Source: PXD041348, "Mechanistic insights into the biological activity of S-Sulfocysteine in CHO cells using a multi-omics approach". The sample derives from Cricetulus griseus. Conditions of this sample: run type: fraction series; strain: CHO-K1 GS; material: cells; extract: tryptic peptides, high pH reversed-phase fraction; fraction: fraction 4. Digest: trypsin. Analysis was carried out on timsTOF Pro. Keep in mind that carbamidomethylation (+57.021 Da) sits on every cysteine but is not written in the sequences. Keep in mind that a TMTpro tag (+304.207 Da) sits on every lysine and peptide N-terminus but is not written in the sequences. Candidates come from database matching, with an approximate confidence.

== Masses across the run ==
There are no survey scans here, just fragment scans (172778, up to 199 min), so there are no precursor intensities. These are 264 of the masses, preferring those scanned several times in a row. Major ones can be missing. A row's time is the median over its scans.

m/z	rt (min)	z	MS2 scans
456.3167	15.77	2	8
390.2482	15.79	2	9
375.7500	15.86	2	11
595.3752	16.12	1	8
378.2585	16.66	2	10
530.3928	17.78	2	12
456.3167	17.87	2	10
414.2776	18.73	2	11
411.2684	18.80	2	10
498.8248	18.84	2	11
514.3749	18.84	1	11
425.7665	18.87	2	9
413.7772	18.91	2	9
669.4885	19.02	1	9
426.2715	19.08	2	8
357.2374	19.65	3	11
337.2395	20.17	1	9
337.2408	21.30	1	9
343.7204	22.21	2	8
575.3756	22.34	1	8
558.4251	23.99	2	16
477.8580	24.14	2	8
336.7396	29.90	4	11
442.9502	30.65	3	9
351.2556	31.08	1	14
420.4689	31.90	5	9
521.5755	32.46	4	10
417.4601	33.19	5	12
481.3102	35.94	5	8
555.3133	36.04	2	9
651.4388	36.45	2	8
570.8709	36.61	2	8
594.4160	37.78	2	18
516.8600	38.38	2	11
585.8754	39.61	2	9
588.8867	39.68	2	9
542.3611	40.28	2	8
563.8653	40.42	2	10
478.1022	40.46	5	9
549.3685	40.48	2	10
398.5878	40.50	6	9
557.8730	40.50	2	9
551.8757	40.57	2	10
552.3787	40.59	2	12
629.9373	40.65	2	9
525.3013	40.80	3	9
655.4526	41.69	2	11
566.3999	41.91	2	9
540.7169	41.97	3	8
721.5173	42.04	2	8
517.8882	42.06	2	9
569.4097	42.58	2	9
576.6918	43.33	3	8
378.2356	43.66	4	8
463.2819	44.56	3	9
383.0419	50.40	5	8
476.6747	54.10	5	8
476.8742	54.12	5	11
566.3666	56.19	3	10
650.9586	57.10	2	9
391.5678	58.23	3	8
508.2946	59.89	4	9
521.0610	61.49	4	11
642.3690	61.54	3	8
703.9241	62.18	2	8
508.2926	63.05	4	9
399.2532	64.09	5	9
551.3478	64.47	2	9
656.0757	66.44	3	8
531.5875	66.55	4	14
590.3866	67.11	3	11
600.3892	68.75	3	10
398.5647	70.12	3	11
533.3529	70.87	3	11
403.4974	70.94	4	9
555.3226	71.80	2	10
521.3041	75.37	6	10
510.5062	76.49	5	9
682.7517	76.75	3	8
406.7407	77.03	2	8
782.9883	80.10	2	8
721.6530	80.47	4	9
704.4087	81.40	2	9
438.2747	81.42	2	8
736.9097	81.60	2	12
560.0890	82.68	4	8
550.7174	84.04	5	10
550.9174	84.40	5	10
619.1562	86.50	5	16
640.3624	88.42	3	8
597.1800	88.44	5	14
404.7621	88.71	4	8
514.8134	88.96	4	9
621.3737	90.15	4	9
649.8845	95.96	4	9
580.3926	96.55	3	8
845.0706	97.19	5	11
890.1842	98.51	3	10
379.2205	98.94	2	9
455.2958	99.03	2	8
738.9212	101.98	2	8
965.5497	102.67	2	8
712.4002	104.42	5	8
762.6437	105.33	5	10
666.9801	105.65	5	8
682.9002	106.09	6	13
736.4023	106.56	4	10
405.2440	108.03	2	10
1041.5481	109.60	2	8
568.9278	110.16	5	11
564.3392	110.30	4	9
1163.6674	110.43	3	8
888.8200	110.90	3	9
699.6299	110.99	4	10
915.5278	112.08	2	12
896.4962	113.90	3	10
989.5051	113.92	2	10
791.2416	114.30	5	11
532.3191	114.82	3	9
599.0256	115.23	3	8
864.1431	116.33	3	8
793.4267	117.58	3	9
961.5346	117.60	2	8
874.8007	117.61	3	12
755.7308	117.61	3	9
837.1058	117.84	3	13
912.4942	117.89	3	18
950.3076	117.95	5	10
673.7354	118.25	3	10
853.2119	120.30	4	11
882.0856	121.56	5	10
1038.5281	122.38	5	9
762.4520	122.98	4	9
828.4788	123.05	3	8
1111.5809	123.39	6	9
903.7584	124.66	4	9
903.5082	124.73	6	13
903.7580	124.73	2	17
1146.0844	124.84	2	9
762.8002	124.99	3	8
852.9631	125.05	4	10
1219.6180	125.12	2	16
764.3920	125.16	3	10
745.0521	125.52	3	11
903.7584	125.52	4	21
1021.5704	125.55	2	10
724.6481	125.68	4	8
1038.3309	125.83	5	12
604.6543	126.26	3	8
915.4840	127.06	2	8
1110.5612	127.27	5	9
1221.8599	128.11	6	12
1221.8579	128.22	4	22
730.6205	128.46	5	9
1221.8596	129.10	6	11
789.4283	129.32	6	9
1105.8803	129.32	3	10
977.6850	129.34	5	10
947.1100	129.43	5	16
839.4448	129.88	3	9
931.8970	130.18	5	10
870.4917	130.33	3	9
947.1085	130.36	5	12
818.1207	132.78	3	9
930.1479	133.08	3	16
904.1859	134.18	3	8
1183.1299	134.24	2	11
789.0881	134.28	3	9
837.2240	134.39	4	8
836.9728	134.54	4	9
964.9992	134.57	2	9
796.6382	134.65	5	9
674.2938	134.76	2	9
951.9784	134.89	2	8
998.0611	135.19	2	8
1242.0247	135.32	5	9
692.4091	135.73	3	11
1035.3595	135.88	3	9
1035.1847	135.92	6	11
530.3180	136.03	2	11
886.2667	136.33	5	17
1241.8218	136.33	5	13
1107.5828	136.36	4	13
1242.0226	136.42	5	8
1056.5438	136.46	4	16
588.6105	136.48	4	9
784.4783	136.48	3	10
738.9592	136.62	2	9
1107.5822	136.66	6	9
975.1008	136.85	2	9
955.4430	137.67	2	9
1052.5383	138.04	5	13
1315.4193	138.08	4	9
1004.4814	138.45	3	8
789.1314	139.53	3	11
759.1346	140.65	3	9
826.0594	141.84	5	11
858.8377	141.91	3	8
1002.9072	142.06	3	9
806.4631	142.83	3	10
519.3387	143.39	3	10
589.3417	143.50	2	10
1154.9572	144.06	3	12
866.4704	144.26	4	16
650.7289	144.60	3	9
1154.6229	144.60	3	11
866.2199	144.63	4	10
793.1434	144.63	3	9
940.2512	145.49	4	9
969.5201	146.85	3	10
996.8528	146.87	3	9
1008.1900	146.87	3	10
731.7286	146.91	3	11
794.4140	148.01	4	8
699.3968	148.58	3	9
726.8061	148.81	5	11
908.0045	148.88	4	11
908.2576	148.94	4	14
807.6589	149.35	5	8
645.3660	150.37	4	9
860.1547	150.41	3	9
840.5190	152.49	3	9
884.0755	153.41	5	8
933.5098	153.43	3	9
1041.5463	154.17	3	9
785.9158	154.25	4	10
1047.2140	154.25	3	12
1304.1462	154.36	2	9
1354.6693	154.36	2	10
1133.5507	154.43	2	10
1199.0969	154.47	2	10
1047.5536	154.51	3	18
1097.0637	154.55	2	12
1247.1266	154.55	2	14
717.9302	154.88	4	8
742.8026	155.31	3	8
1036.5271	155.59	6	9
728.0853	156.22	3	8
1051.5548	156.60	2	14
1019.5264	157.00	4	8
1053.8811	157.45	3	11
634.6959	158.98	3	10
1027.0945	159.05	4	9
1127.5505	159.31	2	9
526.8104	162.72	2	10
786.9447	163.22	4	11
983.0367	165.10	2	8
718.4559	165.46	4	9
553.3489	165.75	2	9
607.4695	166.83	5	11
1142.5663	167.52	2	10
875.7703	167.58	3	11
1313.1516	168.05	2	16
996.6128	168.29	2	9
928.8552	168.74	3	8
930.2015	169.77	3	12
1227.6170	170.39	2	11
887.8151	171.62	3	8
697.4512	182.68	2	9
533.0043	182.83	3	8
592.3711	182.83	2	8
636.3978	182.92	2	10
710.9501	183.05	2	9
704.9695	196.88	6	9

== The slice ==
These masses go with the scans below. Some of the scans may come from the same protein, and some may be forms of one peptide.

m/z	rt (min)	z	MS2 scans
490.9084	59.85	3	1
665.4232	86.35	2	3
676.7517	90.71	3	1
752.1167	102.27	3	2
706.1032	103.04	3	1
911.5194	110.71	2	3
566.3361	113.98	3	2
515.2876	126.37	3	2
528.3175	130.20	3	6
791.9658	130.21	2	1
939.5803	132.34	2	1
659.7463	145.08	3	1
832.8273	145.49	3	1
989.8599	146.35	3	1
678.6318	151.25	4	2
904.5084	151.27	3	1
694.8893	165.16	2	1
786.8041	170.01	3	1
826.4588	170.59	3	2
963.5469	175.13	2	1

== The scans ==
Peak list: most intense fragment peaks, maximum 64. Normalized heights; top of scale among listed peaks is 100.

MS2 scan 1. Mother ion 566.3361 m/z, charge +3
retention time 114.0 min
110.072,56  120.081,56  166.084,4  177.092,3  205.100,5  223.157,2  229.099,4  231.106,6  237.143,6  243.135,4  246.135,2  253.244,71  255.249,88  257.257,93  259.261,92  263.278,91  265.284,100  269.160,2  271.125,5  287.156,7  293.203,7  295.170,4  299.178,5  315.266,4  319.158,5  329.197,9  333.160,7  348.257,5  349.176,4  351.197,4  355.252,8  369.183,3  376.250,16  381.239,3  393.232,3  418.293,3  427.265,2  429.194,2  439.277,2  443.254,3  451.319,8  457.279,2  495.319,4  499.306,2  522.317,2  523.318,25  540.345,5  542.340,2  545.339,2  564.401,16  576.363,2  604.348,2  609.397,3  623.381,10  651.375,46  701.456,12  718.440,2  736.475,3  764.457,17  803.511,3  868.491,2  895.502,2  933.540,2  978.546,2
Interpretation: AFQIMTHLK [0.99]
Fragment assignments: y1+ at 451.319 | y2+ at 564.401 | y3+ at 701.456 | y5+ at 933.540 | b1+ at 376.250 | b2+ at 523.318 | b3+ at 651.375 | b4+ at 764.457 | b5+ at 895.502 | b6-H2O+ at 978.546 | a1+ at 348.257 | a2+ at 495.319 | a3+ at 623.381 | imm. H at 110.072 | imm. F at 120.081

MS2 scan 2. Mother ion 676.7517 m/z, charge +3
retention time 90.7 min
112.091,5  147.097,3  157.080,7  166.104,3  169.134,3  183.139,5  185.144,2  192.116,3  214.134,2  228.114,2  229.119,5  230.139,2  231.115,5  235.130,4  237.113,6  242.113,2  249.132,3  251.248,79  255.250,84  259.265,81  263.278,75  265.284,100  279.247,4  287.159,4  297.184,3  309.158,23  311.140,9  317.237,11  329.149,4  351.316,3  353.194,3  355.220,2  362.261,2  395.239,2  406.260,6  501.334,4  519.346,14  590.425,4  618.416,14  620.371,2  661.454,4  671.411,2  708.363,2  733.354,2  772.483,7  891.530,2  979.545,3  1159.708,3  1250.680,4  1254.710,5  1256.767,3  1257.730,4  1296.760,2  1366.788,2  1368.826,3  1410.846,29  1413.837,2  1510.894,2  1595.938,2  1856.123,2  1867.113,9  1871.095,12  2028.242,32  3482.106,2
Interpretation: TLVPGPPGSTRPLK [0.90]
Fragment assignments: y3+ at 661.454 | y8+ at 1159.708 | y9+ at 1256.767 | y11+ at 1410.846 | b1+ at 406.260 | b2+ at 519.346 | b3+ at 618.416 | b5+ at 772.483 | y9-NH3++ at 620.371 | y10-NH3+ at 1296.760 | b2-H2O+ at 501.334 | a3+ at 590.425 | p+ at 2028.242

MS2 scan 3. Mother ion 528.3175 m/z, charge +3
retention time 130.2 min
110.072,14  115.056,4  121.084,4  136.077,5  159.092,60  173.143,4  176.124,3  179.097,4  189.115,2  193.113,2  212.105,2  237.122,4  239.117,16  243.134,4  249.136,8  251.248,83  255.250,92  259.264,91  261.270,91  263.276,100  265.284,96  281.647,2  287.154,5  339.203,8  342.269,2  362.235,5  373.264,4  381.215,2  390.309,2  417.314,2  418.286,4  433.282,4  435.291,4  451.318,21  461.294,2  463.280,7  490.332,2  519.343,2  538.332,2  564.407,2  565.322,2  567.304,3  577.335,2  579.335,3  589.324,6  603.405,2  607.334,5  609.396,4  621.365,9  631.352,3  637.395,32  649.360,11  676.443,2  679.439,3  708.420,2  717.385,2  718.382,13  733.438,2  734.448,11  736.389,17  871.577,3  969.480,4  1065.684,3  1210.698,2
Interpretation: GTWSIPWK [0.90]
Fragment assignments: y1+ at 451.318 | y2+ at 637.395 | y3+ at 734.448 | b1+ at 362.235 | b2+ at 463.280 | b3+ at 649.360 | b4+ at 736.389 | b3-H2O+ at 631.352 | b4-H2O+ at 718.382 | a2+ at 435.291 | a3+ at 621.365 | imm. W at 159.092

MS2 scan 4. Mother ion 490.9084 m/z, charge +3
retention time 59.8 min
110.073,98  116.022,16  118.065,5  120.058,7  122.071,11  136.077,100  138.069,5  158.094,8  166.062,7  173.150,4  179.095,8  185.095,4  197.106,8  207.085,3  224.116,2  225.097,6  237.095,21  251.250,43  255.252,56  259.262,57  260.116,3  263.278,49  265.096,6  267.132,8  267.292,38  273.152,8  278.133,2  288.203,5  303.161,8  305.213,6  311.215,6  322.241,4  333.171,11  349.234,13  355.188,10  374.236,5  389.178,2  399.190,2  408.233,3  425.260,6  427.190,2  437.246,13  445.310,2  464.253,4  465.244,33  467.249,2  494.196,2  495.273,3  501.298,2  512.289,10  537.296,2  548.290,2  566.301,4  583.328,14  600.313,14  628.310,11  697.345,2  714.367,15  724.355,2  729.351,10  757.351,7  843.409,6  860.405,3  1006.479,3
Interpretation: CYEMASHLR [0.99]
Fragment assignments: y2+ at 288.203 | y3+ at 425.260 | y4+ at 512.289 | y5+ at 583.328 | y6+ at 714.367 | y7+ at 843.409 | y8+ at 1006.479 | b1+ at 465.244 | b2+ at 628.310 | b3+ at 757.351 | y1-NH3+ at 158.094 | y3-NH3+ at 408.233 | y4-NH3+ at 495.273 | y5-NH3+ at 566.301 | y6-NH3+ at 697.345 | a1+ at 437.246 | a2+ at 600.313 | a3+ at 729.351 | internal SH-H2O at 207.085 | internal SH at 225.097 | imm. H at 110.073 | imm. Y at 136.077 | tag ion at 305.213

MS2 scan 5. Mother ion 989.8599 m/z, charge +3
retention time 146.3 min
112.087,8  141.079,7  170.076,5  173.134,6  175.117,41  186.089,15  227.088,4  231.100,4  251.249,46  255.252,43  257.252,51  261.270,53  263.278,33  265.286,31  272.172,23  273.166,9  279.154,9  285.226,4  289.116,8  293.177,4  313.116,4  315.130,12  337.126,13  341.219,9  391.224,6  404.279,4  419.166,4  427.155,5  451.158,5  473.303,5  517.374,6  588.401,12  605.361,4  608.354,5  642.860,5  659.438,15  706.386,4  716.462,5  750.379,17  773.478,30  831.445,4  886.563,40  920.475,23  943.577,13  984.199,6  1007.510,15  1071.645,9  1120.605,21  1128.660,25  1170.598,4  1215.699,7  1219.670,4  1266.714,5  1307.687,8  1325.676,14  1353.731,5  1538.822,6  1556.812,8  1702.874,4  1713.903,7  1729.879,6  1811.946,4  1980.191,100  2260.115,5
Interpretation: VLAAGGLGQGSSSGQSSVLSGISLYDPR [0.99]
Fragment assignments: y1+ at 175.117 | y2+ at 272.172 | y6+ at 750.379 | y8+ at 920.475 | y9+ at 1007.510 | y10+ at 1120.605 | y11+ at 1219.670 | b1+ at 404.279 | b2+ at 517.374 | b3+ at 588.401 | b4+ at 659.438 | b5+ at 716.462 | b6+ at 773.478 | b7+ at 886.563 | b8+ at 943.577 | b9+ at 1071.645 | b10+ at 1128.660 | b11+ at 1215.699 | b15-H2O+ at 1556.812 | p-NH3+++ at 984.199 | imm. R-NH3 at 112.087

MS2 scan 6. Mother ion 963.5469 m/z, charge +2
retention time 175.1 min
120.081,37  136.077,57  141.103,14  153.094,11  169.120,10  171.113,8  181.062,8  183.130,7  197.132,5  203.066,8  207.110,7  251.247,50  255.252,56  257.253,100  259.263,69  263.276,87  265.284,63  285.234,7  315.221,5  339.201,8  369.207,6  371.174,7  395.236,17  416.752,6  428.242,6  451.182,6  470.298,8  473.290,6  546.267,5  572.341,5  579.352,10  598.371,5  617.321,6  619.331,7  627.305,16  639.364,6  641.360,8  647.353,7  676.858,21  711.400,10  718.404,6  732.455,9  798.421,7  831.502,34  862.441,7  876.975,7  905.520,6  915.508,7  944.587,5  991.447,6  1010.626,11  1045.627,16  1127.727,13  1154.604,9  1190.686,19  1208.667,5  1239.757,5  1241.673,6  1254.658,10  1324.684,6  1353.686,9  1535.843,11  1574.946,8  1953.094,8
Interpretation: AGADVIITYFTPQLL [0.50]
Fragment assignments: y4+ at 470.298 | b4+ at 619.331 | b5+ at 718.404 | b6+ at 831.502 | b7+ at 944.587 | b8+ at 1045.627 | b9+ at 1208.667 | b9-H2O+ at 1190.686 | b12-H2O+ at 1535.843 | internal PQL at 339.201 | imm. F at 120.081 | imm. Y at 136.077

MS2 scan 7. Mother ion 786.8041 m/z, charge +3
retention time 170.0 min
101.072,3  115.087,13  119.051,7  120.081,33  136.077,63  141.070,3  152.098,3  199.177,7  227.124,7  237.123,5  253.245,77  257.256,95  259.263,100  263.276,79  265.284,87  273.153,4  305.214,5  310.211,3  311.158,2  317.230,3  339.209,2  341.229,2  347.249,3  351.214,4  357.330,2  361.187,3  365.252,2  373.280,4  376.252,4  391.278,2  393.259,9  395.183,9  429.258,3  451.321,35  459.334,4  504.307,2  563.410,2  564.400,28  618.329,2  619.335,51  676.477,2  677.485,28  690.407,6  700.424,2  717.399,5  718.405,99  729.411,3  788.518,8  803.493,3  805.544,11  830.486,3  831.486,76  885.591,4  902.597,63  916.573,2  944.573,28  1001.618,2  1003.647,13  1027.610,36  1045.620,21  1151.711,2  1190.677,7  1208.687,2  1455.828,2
Interpretation: AGADVIITYFTPQLLK [0.99]
Fragment assignments: y1+ at 451.321 | y2+ at 564.400 | y3+ at 677.485 | y4+ at 805.544 | y5+ at 902.597 | y6+ at 1003.647 | b1+ at 376.252 | b3+ at 504.307 | b4+ at 619.335 | b5+ at 718.405 | b6+ at 831.486 | b7+ at 944.573 | b8+ at 1045.620 | b9+ at 1208.687 | y4-NH3+ at 788.518 | b8-H2O+ at 1027.610 | b9-H2O+ at 1190.677 | a5+ at 690.407 | a6+ at 803.493 | a7+ at 916.573 | imm. Q at 101.072 | imm. F at 120.081 | imm. Y at 136.077 | tag ion at 305.214

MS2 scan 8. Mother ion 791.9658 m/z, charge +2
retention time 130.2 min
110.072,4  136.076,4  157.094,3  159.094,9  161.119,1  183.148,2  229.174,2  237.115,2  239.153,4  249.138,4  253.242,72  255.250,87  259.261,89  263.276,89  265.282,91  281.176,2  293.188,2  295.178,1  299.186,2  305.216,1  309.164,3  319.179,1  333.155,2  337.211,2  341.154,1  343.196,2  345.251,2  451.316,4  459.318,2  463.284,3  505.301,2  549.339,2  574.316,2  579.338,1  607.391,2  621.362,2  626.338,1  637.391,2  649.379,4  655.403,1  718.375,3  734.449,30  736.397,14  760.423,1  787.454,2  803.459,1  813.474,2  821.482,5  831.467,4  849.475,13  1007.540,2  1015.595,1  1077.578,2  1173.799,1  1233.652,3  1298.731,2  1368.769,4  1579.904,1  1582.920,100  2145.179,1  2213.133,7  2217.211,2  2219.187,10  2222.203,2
Same neutral mass as scan 3, at another charge and at about the same time. The peaks in common include that scan's b2+, b4+, y1+, y2+ and y3+.
Interpretation: GTWSIPWK [0.70]
Fragment assignments: y1+ at 451.316 | y2+ at 637.391 | y3+ at 734.449 | b2+ at 463.284 | b4+ at 736.397 | b5+ at 849.475 | b4-H2O+ at 718.375 | b5-H2O+ at 831.467 | a3+ at 621.362 | a5+ at 821.482 | p+ at 1582.920 | imm. W at 159.094

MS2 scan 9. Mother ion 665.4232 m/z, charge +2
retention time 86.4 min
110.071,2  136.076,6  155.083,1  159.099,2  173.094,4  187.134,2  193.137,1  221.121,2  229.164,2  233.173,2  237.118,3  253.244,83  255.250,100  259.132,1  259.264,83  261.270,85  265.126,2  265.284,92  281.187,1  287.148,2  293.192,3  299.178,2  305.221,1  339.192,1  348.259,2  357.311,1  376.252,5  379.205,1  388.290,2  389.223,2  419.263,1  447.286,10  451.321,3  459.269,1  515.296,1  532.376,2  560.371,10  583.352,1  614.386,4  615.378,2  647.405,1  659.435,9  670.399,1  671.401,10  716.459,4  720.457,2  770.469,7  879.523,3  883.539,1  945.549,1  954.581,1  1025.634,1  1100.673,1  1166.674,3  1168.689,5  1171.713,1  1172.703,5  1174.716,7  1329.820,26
Interpretation: AAIVGYK [0.80]
Fragment assignments: y1+ at 451.321 | y2+ at 614.386 | y3+ at 671.401 | y4+ at 770.469 | y6+ at 954.581 | b1+ at 376.252 | b2+ at 447.286 | b3+ at 560.371 | b4+ at 659.435 | b5+ at 716.459 | b6+ at 879.523 | a1+ at 348.259 | a3+ at 532.376 | imm. Y at 136.076

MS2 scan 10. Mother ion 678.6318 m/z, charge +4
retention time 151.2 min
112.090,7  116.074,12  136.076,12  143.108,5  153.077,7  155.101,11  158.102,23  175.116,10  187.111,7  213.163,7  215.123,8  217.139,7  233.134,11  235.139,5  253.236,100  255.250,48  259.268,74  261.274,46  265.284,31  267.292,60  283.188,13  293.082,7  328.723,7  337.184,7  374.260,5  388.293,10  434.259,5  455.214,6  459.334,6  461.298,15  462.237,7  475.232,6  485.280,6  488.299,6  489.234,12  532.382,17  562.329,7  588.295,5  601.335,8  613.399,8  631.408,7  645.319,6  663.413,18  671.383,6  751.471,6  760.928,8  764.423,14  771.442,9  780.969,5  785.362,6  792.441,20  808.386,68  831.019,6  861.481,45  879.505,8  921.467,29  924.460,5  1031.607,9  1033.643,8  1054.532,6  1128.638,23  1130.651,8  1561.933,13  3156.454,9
Interpretation: EGADMLMVKPGLPYLDVVR [0.99]
Fragment assignments: y1+ at 175.116 | y6+ at 764.423 | y7+ at 861.481 | y9+ at 1031.607 | y10+ at 1128.638 | y11++ at 780.969 | b1+ at 434.259 | b5+ at 808.386 | b6+ at 921.467 | b9++ at 792.441 | y18-H2O++ at 1130.651 | internal PYLD at 489.234 | internal MVK at 663.413 | imm. Y at 136.076

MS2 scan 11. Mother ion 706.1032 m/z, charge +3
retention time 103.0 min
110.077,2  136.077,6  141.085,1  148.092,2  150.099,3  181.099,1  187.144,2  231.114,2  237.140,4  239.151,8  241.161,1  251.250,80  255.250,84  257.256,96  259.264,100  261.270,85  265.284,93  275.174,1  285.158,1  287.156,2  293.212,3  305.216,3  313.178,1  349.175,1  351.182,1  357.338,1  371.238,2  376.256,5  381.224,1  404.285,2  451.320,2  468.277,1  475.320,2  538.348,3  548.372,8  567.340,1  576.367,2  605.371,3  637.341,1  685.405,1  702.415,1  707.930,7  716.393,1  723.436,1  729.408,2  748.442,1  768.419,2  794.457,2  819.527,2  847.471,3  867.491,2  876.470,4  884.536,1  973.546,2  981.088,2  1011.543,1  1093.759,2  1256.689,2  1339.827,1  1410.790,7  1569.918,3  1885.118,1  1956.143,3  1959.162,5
Interpretation: AVTFANDLKPK [0.90]
Fragment assignments: y1+ at 451.320 | y2+ at 548.372 | y4+ at 1093.759 | b1+ at 376.256 | b2+ at 475.320 | b3+ at 576.367 | b4+ at 723.436 | tag ion at 305.216

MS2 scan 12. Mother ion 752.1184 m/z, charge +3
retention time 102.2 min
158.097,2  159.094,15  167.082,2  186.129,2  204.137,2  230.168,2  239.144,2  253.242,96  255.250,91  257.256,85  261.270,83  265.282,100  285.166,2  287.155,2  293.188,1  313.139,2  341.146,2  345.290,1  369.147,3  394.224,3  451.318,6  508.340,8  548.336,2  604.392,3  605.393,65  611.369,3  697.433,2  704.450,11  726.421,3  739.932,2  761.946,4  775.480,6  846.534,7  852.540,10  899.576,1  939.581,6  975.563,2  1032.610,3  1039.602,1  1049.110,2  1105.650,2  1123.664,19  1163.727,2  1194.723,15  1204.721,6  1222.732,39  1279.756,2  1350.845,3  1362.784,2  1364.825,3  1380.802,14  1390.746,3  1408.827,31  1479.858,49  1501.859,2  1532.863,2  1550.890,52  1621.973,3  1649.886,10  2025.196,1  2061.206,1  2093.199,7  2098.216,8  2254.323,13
Interpretation: KDSPSVWAAVPGK [0.99]
Fragment assignments: y1+ at 451.318 | y2+ at 508.340 | y3+ at 605.393 | y4+ at 704.450 | y6+ at 846.534 | y7+ at 1032.610 | b2+ at 852.540 | b3+ at 939.581 | b5+ at 1123.664 | b6+ at 1222.732 | b7+ at 1408.827 | b8+ at 1479.858 | b9+ at 1550.890 | b5-H2O+ at 1105.650 | b6-H2O+ at 1204.721 | b9-H2O+ at 1532.863 | a7+ at 1380.802 | p+ at 2254.323 | imm. W at 159.094

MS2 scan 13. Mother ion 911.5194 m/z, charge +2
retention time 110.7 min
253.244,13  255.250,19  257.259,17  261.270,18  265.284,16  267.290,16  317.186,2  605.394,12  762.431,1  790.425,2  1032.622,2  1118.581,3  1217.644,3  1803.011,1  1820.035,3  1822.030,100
Compared with scan 12, the neutral mass is about 432.31 Da lighter. The peaks in common include that scan's y3+ and y7+. Moved by the same mass: that scan's b6+ to 790.425 (b5+ here), b9+ to 1118.581 (b8+ here).
Interpretation: DSPSVWAAVPGK [0.90]
Fragment assignments: y3+ at 605.394 | y7+ at 1032.622 | b5+ at 790.425 | b8+ at 1118.581 | b9+ at 1217.644 | a5+ at 762.431 | p+ at 1822.030

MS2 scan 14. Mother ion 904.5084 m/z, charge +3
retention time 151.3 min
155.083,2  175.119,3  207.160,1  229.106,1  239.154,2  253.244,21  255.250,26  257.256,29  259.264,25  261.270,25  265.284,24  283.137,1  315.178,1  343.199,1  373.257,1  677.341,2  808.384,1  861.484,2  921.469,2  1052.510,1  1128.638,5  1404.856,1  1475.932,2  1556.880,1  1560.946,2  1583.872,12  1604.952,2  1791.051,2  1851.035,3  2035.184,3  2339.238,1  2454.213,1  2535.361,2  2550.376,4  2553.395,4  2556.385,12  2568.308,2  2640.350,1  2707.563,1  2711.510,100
The same neutral mass as scan 10, at another charge and at about the same time. The peaks in common include that scan's b5+, b6+, y1+, y7+ and y10+.
Interpretation: EGADMLMVKPGLPYLDVVR [0.90]
Fragment assignments: y1+ at 175.119 | y3+ at 373.257 | y7+ at 861.484 | y10+ at 1128.638 | y11+ at 1560.946 | y13+ at 1791.051 | y15+ at 2035.184 | b4+ at 677.341 | b5+ at 808.384 | b6+ at 921.469 | b7+ at 1052.510 | b9+ at 1583.872 | b12+ at 1851.035 | p+ at 2711.510

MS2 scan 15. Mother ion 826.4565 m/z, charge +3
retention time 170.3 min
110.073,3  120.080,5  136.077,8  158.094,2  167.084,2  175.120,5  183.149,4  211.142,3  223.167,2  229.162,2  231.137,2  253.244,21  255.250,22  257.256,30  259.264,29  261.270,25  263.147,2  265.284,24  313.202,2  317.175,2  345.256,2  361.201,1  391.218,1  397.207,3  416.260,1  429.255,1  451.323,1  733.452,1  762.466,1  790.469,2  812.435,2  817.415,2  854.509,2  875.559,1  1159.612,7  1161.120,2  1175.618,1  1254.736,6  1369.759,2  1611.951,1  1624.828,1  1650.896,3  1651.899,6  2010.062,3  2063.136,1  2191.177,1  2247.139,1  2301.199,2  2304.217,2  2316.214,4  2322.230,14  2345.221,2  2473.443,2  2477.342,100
Interpretation: YGVNQLEDMLRPLVEAGLR [0.90]
Fragment assignments: y1+ at 175.120 | y4+ at 416.260 | y8+ at 854.509 | y11+ at 1254.736 | y12+ at 1369.759 | y18+ at 2010.062 | b11++ at 812.435 | y1-NH3+ at 158.094 | p+ at 2477.342 | imm. Y at 136.077

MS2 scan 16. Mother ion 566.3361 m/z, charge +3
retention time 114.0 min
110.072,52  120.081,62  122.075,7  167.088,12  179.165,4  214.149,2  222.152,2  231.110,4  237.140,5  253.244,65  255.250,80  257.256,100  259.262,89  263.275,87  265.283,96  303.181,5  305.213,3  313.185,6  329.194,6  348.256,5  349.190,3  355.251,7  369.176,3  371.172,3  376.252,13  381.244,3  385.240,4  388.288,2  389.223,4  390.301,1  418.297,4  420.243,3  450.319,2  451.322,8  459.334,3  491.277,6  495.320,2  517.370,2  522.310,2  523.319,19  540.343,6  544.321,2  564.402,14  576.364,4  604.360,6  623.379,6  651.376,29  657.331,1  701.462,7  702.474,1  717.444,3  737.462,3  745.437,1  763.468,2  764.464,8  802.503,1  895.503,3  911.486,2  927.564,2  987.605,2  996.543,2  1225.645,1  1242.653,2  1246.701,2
Same precursor as scan 1 and at about the same time. Recurring here: that scan's b1+, b2+, b3+, b4+, b5+, y1+, y2+ and y3+.
Interpretation: AFQIMTHLK [0.99]
Fragment assignments: y1+ at 451.322 | y2+ at 564.402 | y3+ at 701.462 | y4+ at 802.503 | b1+ at 376.252 | b2+ at 523.319 | b3+ at 651.376 | b4+ at 764.464 | b5+ at 895.503 | b6+ at 996.543 | b8+ at 1246.701 | a1+ at 348.256 | a2+ at 495.320 | a3+ at 623.379 | imm. H at 110.072 | imm. F at 120.081 | tag ion at 305.213

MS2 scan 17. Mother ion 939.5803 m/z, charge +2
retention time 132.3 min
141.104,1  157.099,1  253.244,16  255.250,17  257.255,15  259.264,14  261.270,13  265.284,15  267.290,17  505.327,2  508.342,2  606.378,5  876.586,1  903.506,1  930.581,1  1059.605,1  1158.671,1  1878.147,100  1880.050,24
Interpretation: SITPAEVGVLVGK [0.90]
Fragment assignments: y2+ at 508.342 | y6+ at 876.586 | b2+ at 505.327 | b3+ at 606.378 | b6+ at 903.506 | b8+ at 1059.605 | b9+ at 1158.671 | p-H2O++ at 930.581 | p+ at 1878.147

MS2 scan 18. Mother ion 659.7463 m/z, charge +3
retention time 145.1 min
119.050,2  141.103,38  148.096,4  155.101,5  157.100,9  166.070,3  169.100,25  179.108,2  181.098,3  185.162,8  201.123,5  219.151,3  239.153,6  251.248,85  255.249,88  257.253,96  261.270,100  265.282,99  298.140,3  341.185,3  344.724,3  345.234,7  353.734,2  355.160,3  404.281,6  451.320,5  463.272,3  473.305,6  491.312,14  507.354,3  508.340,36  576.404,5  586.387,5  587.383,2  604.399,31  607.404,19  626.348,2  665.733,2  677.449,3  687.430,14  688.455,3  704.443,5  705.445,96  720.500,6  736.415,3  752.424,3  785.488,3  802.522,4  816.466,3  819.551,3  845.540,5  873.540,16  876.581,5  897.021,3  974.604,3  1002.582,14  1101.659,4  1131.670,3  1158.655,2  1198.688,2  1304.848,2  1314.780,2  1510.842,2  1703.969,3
Against scan 17, this peptide measures about 99.07 Da heavier. Shared peaks include scan 17's y2+ and y6+. Shifted by that mass: scan 17's b2+ to 604.399 (b3+ here), b3+ to 705.445 (b4+ here), b6+ to 1002.582 (b7+ here), b8+ to 1158.655 (b9+ here).
Interpretation: VSITPAEVGVLVGK [0.99]
Fragment assignments: y1+ at 451.320 | y2+ at 508.340 | y3+ at 607.404 | y4+ at 720.500 | y5+ at 819.551 | y6+ at 876.581 | y11++ at 687.430 | b1+ at 404.281 | b2+ at 491.312 | b3+ at 604.399 | b4+ at 705.445 | b6+ at 873.540 | b7+ at 1002.582 | b8+ at 1101.659 | b9+ at 1158.655 | y5-NH3+ at 802.522 | b2-H2O+ at 473.305 | b3-H2O+ at 586.387 | a3+ at 576.404 | a4+ at 677.449 | a6+ at 845.540 | internal PAE at 298.140

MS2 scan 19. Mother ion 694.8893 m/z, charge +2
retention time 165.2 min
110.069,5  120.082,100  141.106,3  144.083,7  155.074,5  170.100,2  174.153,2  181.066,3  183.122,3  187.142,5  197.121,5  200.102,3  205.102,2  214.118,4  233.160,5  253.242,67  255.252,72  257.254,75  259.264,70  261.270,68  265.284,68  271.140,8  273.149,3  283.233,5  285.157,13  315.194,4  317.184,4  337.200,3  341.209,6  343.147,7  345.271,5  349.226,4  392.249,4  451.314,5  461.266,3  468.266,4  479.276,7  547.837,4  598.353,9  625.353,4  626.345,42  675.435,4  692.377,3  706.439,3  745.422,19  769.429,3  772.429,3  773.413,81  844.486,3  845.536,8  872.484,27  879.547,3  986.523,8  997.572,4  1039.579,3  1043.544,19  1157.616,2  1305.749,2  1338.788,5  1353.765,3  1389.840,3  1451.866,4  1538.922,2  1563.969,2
Interpretation: SSFFVNGLTL [0.99]
Fragment assignments: b1+ at 392.249 | b2+ at 479.276 | b3+ at 626.345 | b4+ at 773.413 | b5+ at 872.484 | b6+ at 986.523 | b7+ at 1043.544 | y7-H2O+ at 745.422 | b2-H2O+ at 461.266 | a3+ at 598.353 | a5+ at 844.486 | internal VNG at 271.140 | internal NGL at 285.157 | imm. F at 120.082

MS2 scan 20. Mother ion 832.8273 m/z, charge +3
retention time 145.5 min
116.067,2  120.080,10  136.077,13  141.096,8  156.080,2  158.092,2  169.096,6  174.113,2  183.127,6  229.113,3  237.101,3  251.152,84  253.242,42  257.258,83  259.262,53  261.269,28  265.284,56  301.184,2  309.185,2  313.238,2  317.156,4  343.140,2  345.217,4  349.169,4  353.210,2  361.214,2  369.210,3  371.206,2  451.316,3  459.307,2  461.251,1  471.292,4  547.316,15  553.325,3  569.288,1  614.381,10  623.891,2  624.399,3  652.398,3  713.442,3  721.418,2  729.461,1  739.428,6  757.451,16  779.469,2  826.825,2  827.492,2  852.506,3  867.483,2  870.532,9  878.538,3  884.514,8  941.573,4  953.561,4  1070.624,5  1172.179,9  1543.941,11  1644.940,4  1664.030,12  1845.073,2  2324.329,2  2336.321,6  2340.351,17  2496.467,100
Interpretation: TFVSITPAEVGVLVGKDR [0.90]
Fragment assignments: y4+ at 779.469 | y5+ at 878.538 | y9++ at 623.891 | y13+ at 1644.940 | y15+ at 1845.073 | b2+ at 553.325 | b3+ at 652.398 | b4+ at 739.428 | b5+ at 852.506 | b6+ at 953.561 | y1-NH3+ at 158.092 | y3-NH3++ at 353.210 | b4-H2O+ at 721.418 | a3+ at 624.399 | p-H2O+++ at 826.825 | p+ at 2496.467 | imm. F at 120.080

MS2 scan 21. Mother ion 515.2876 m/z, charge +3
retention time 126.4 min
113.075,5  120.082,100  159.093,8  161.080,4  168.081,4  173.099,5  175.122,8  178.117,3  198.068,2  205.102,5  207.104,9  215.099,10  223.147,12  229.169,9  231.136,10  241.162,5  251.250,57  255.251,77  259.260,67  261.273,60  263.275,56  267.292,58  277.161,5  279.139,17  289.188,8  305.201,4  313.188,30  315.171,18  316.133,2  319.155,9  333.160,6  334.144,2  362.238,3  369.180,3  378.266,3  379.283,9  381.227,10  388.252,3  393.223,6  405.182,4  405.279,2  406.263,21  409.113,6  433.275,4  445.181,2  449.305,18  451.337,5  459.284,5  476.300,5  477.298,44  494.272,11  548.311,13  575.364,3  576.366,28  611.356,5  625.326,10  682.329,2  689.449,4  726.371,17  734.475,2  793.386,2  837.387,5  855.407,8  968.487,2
Interpretation: TAVLETMTAFR [0.99]
Fragment assignments: y1+ at 175.122 | y3+ at 393.223 | y4+ at 494.272 | y6+ at 726.371 | y7+ at 855.407 | y8+ at 968.487 | b1+ at 406.263 | b2+ at 477.298 | b3+ at 576.366 | b4+ at 689.449 | y7-H2O+ at 837.387 | b2-H2O+ at 459.284 | a1+ at 378.266 | a2+ at 449.305 | internal TMT-H2O at 316.133 | internal TMT at 334.144 | internal TMTA at 405.182 | imm. F at 120.082

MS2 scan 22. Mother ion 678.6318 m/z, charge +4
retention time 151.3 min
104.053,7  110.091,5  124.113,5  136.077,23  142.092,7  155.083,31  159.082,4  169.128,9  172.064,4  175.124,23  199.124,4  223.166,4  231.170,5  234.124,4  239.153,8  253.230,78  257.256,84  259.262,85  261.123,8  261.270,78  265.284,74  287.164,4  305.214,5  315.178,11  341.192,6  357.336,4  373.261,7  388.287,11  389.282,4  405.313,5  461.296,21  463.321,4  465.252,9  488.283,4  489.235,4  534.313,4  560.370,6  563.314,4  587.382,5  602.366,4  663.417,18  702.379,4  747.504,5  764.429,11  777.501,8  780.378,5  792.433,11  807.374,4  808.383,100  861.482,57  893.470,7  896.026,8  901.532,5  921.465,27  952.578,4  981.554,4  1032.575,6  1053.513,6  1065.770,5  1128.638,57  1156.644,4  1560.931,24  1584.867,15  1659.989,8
Same precursor as scan 10 and at about the same time. Shared peaks include scan 10's b5+, b6+, b9++, y6+, y7+ and y10+.
Interpretation: EGADMLMVKPGLPYLDVVR [0.99]
Fragment assignments: y3+ at 373.261 | y4+ at 488.283 | y6+ at 764.429 | y7+ at 861.482 | y10+ at 1128.638 | y11+ at 1560.931 | y12+ at 1659.989 | y13++ at 896.026 | y14++ at 952.578 | b5+ at 808.383 | b6+ at 921.465 | b9++ at 792.433 | a3+ at 534.313 | a6+ at 893.470 | internal PYLD at 489.235 | internal KPG at 587.382 | internal MVK at 663.417 | imm. M at 104.053 | imm. Y at 136.077 | tag ion at 305.214

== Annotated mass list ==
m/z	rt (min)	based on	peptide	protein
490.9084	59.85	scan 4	CYEMASHLR	Pfn1
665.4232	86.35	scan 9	AAIVGYK (uncertain)	Pfn1, if the peptide is right
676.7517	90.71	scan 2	TLVPGPPGSTRPLK	Fkbp8
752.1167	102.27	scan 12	KDSPSVWAAVPGK	Pfn1
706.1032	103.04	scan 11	AVTFANDLKPK	Ikbip
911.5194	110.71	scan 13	DSPSVWAAVPGK	Pfn1
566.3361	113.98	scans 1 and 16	AFQIMTHLK	Ikbip
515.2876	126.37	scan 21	TAVLETMTAFR	Alad
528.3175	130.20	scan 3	GTWSIPWK	Fkbp8
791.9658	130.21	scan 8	GTWSIPWK (uncertain)	Fkbp8, if the peptide is right
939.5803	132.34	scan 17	SITPAEVGVLVGK	Pfn1
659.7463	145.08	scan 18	VSITPAEVGVLVGK	Pfn1
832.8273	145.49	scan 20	TFVSITPAEVGVLVGKDR	Pfn1
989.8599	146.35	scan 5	VLAAGGLGQGSSSGQSSVLSGISLYDPR	Zc3h4
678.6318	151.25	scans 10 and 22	EGADMLMVKPGLPYLDVVR	Alad
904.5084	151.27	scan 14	EGADMLMVKPGLPYLDVVR	Alad
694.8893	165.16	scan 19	SSFFVNGLTL	Pfn1
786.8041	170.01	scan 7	AGADVIITYFTPQLLK	Alad
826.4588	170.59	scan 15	YGVNQLEDMLRPLVEAGLR	Alad
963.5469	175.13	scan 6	AGADVIITYFTPQLL (only a guess)	Alad, if the peptide is right

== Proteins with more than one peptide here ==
- Scans 1, 11 and 16: 2 peptides of IKBKB interacting protein (Ikbip, A0A8C2QIP6). These scans cover residues 109-117 and 270-280 of its 345 residues.
- Scans 2 and 3: 2 peptides of peptidylprolyl isomerase (Fkbp8, G3H495). These scans cover residues 98-111 and 375-382 of its 405 residues. Scan 8 may belong here too.
- Scans 4, 12, 13, 17, 18, 19 and 20: 7 peptides of Profilin (Pfn1, A0A3L7GNI5). These scans cover residues 26-66 and 128-136 of its 140 residues. Scan 9 may belong here too.
- Scans 7, 10, 14, 15, 21 and 22: 4 peptides of Delta-aminolevulinic acid dehydratase (Alad, G3HHZ9). These scans cover residues 56-74, 244-262, 298-308 and 310-325 of its 330 residues. Scan 6 may belong here too.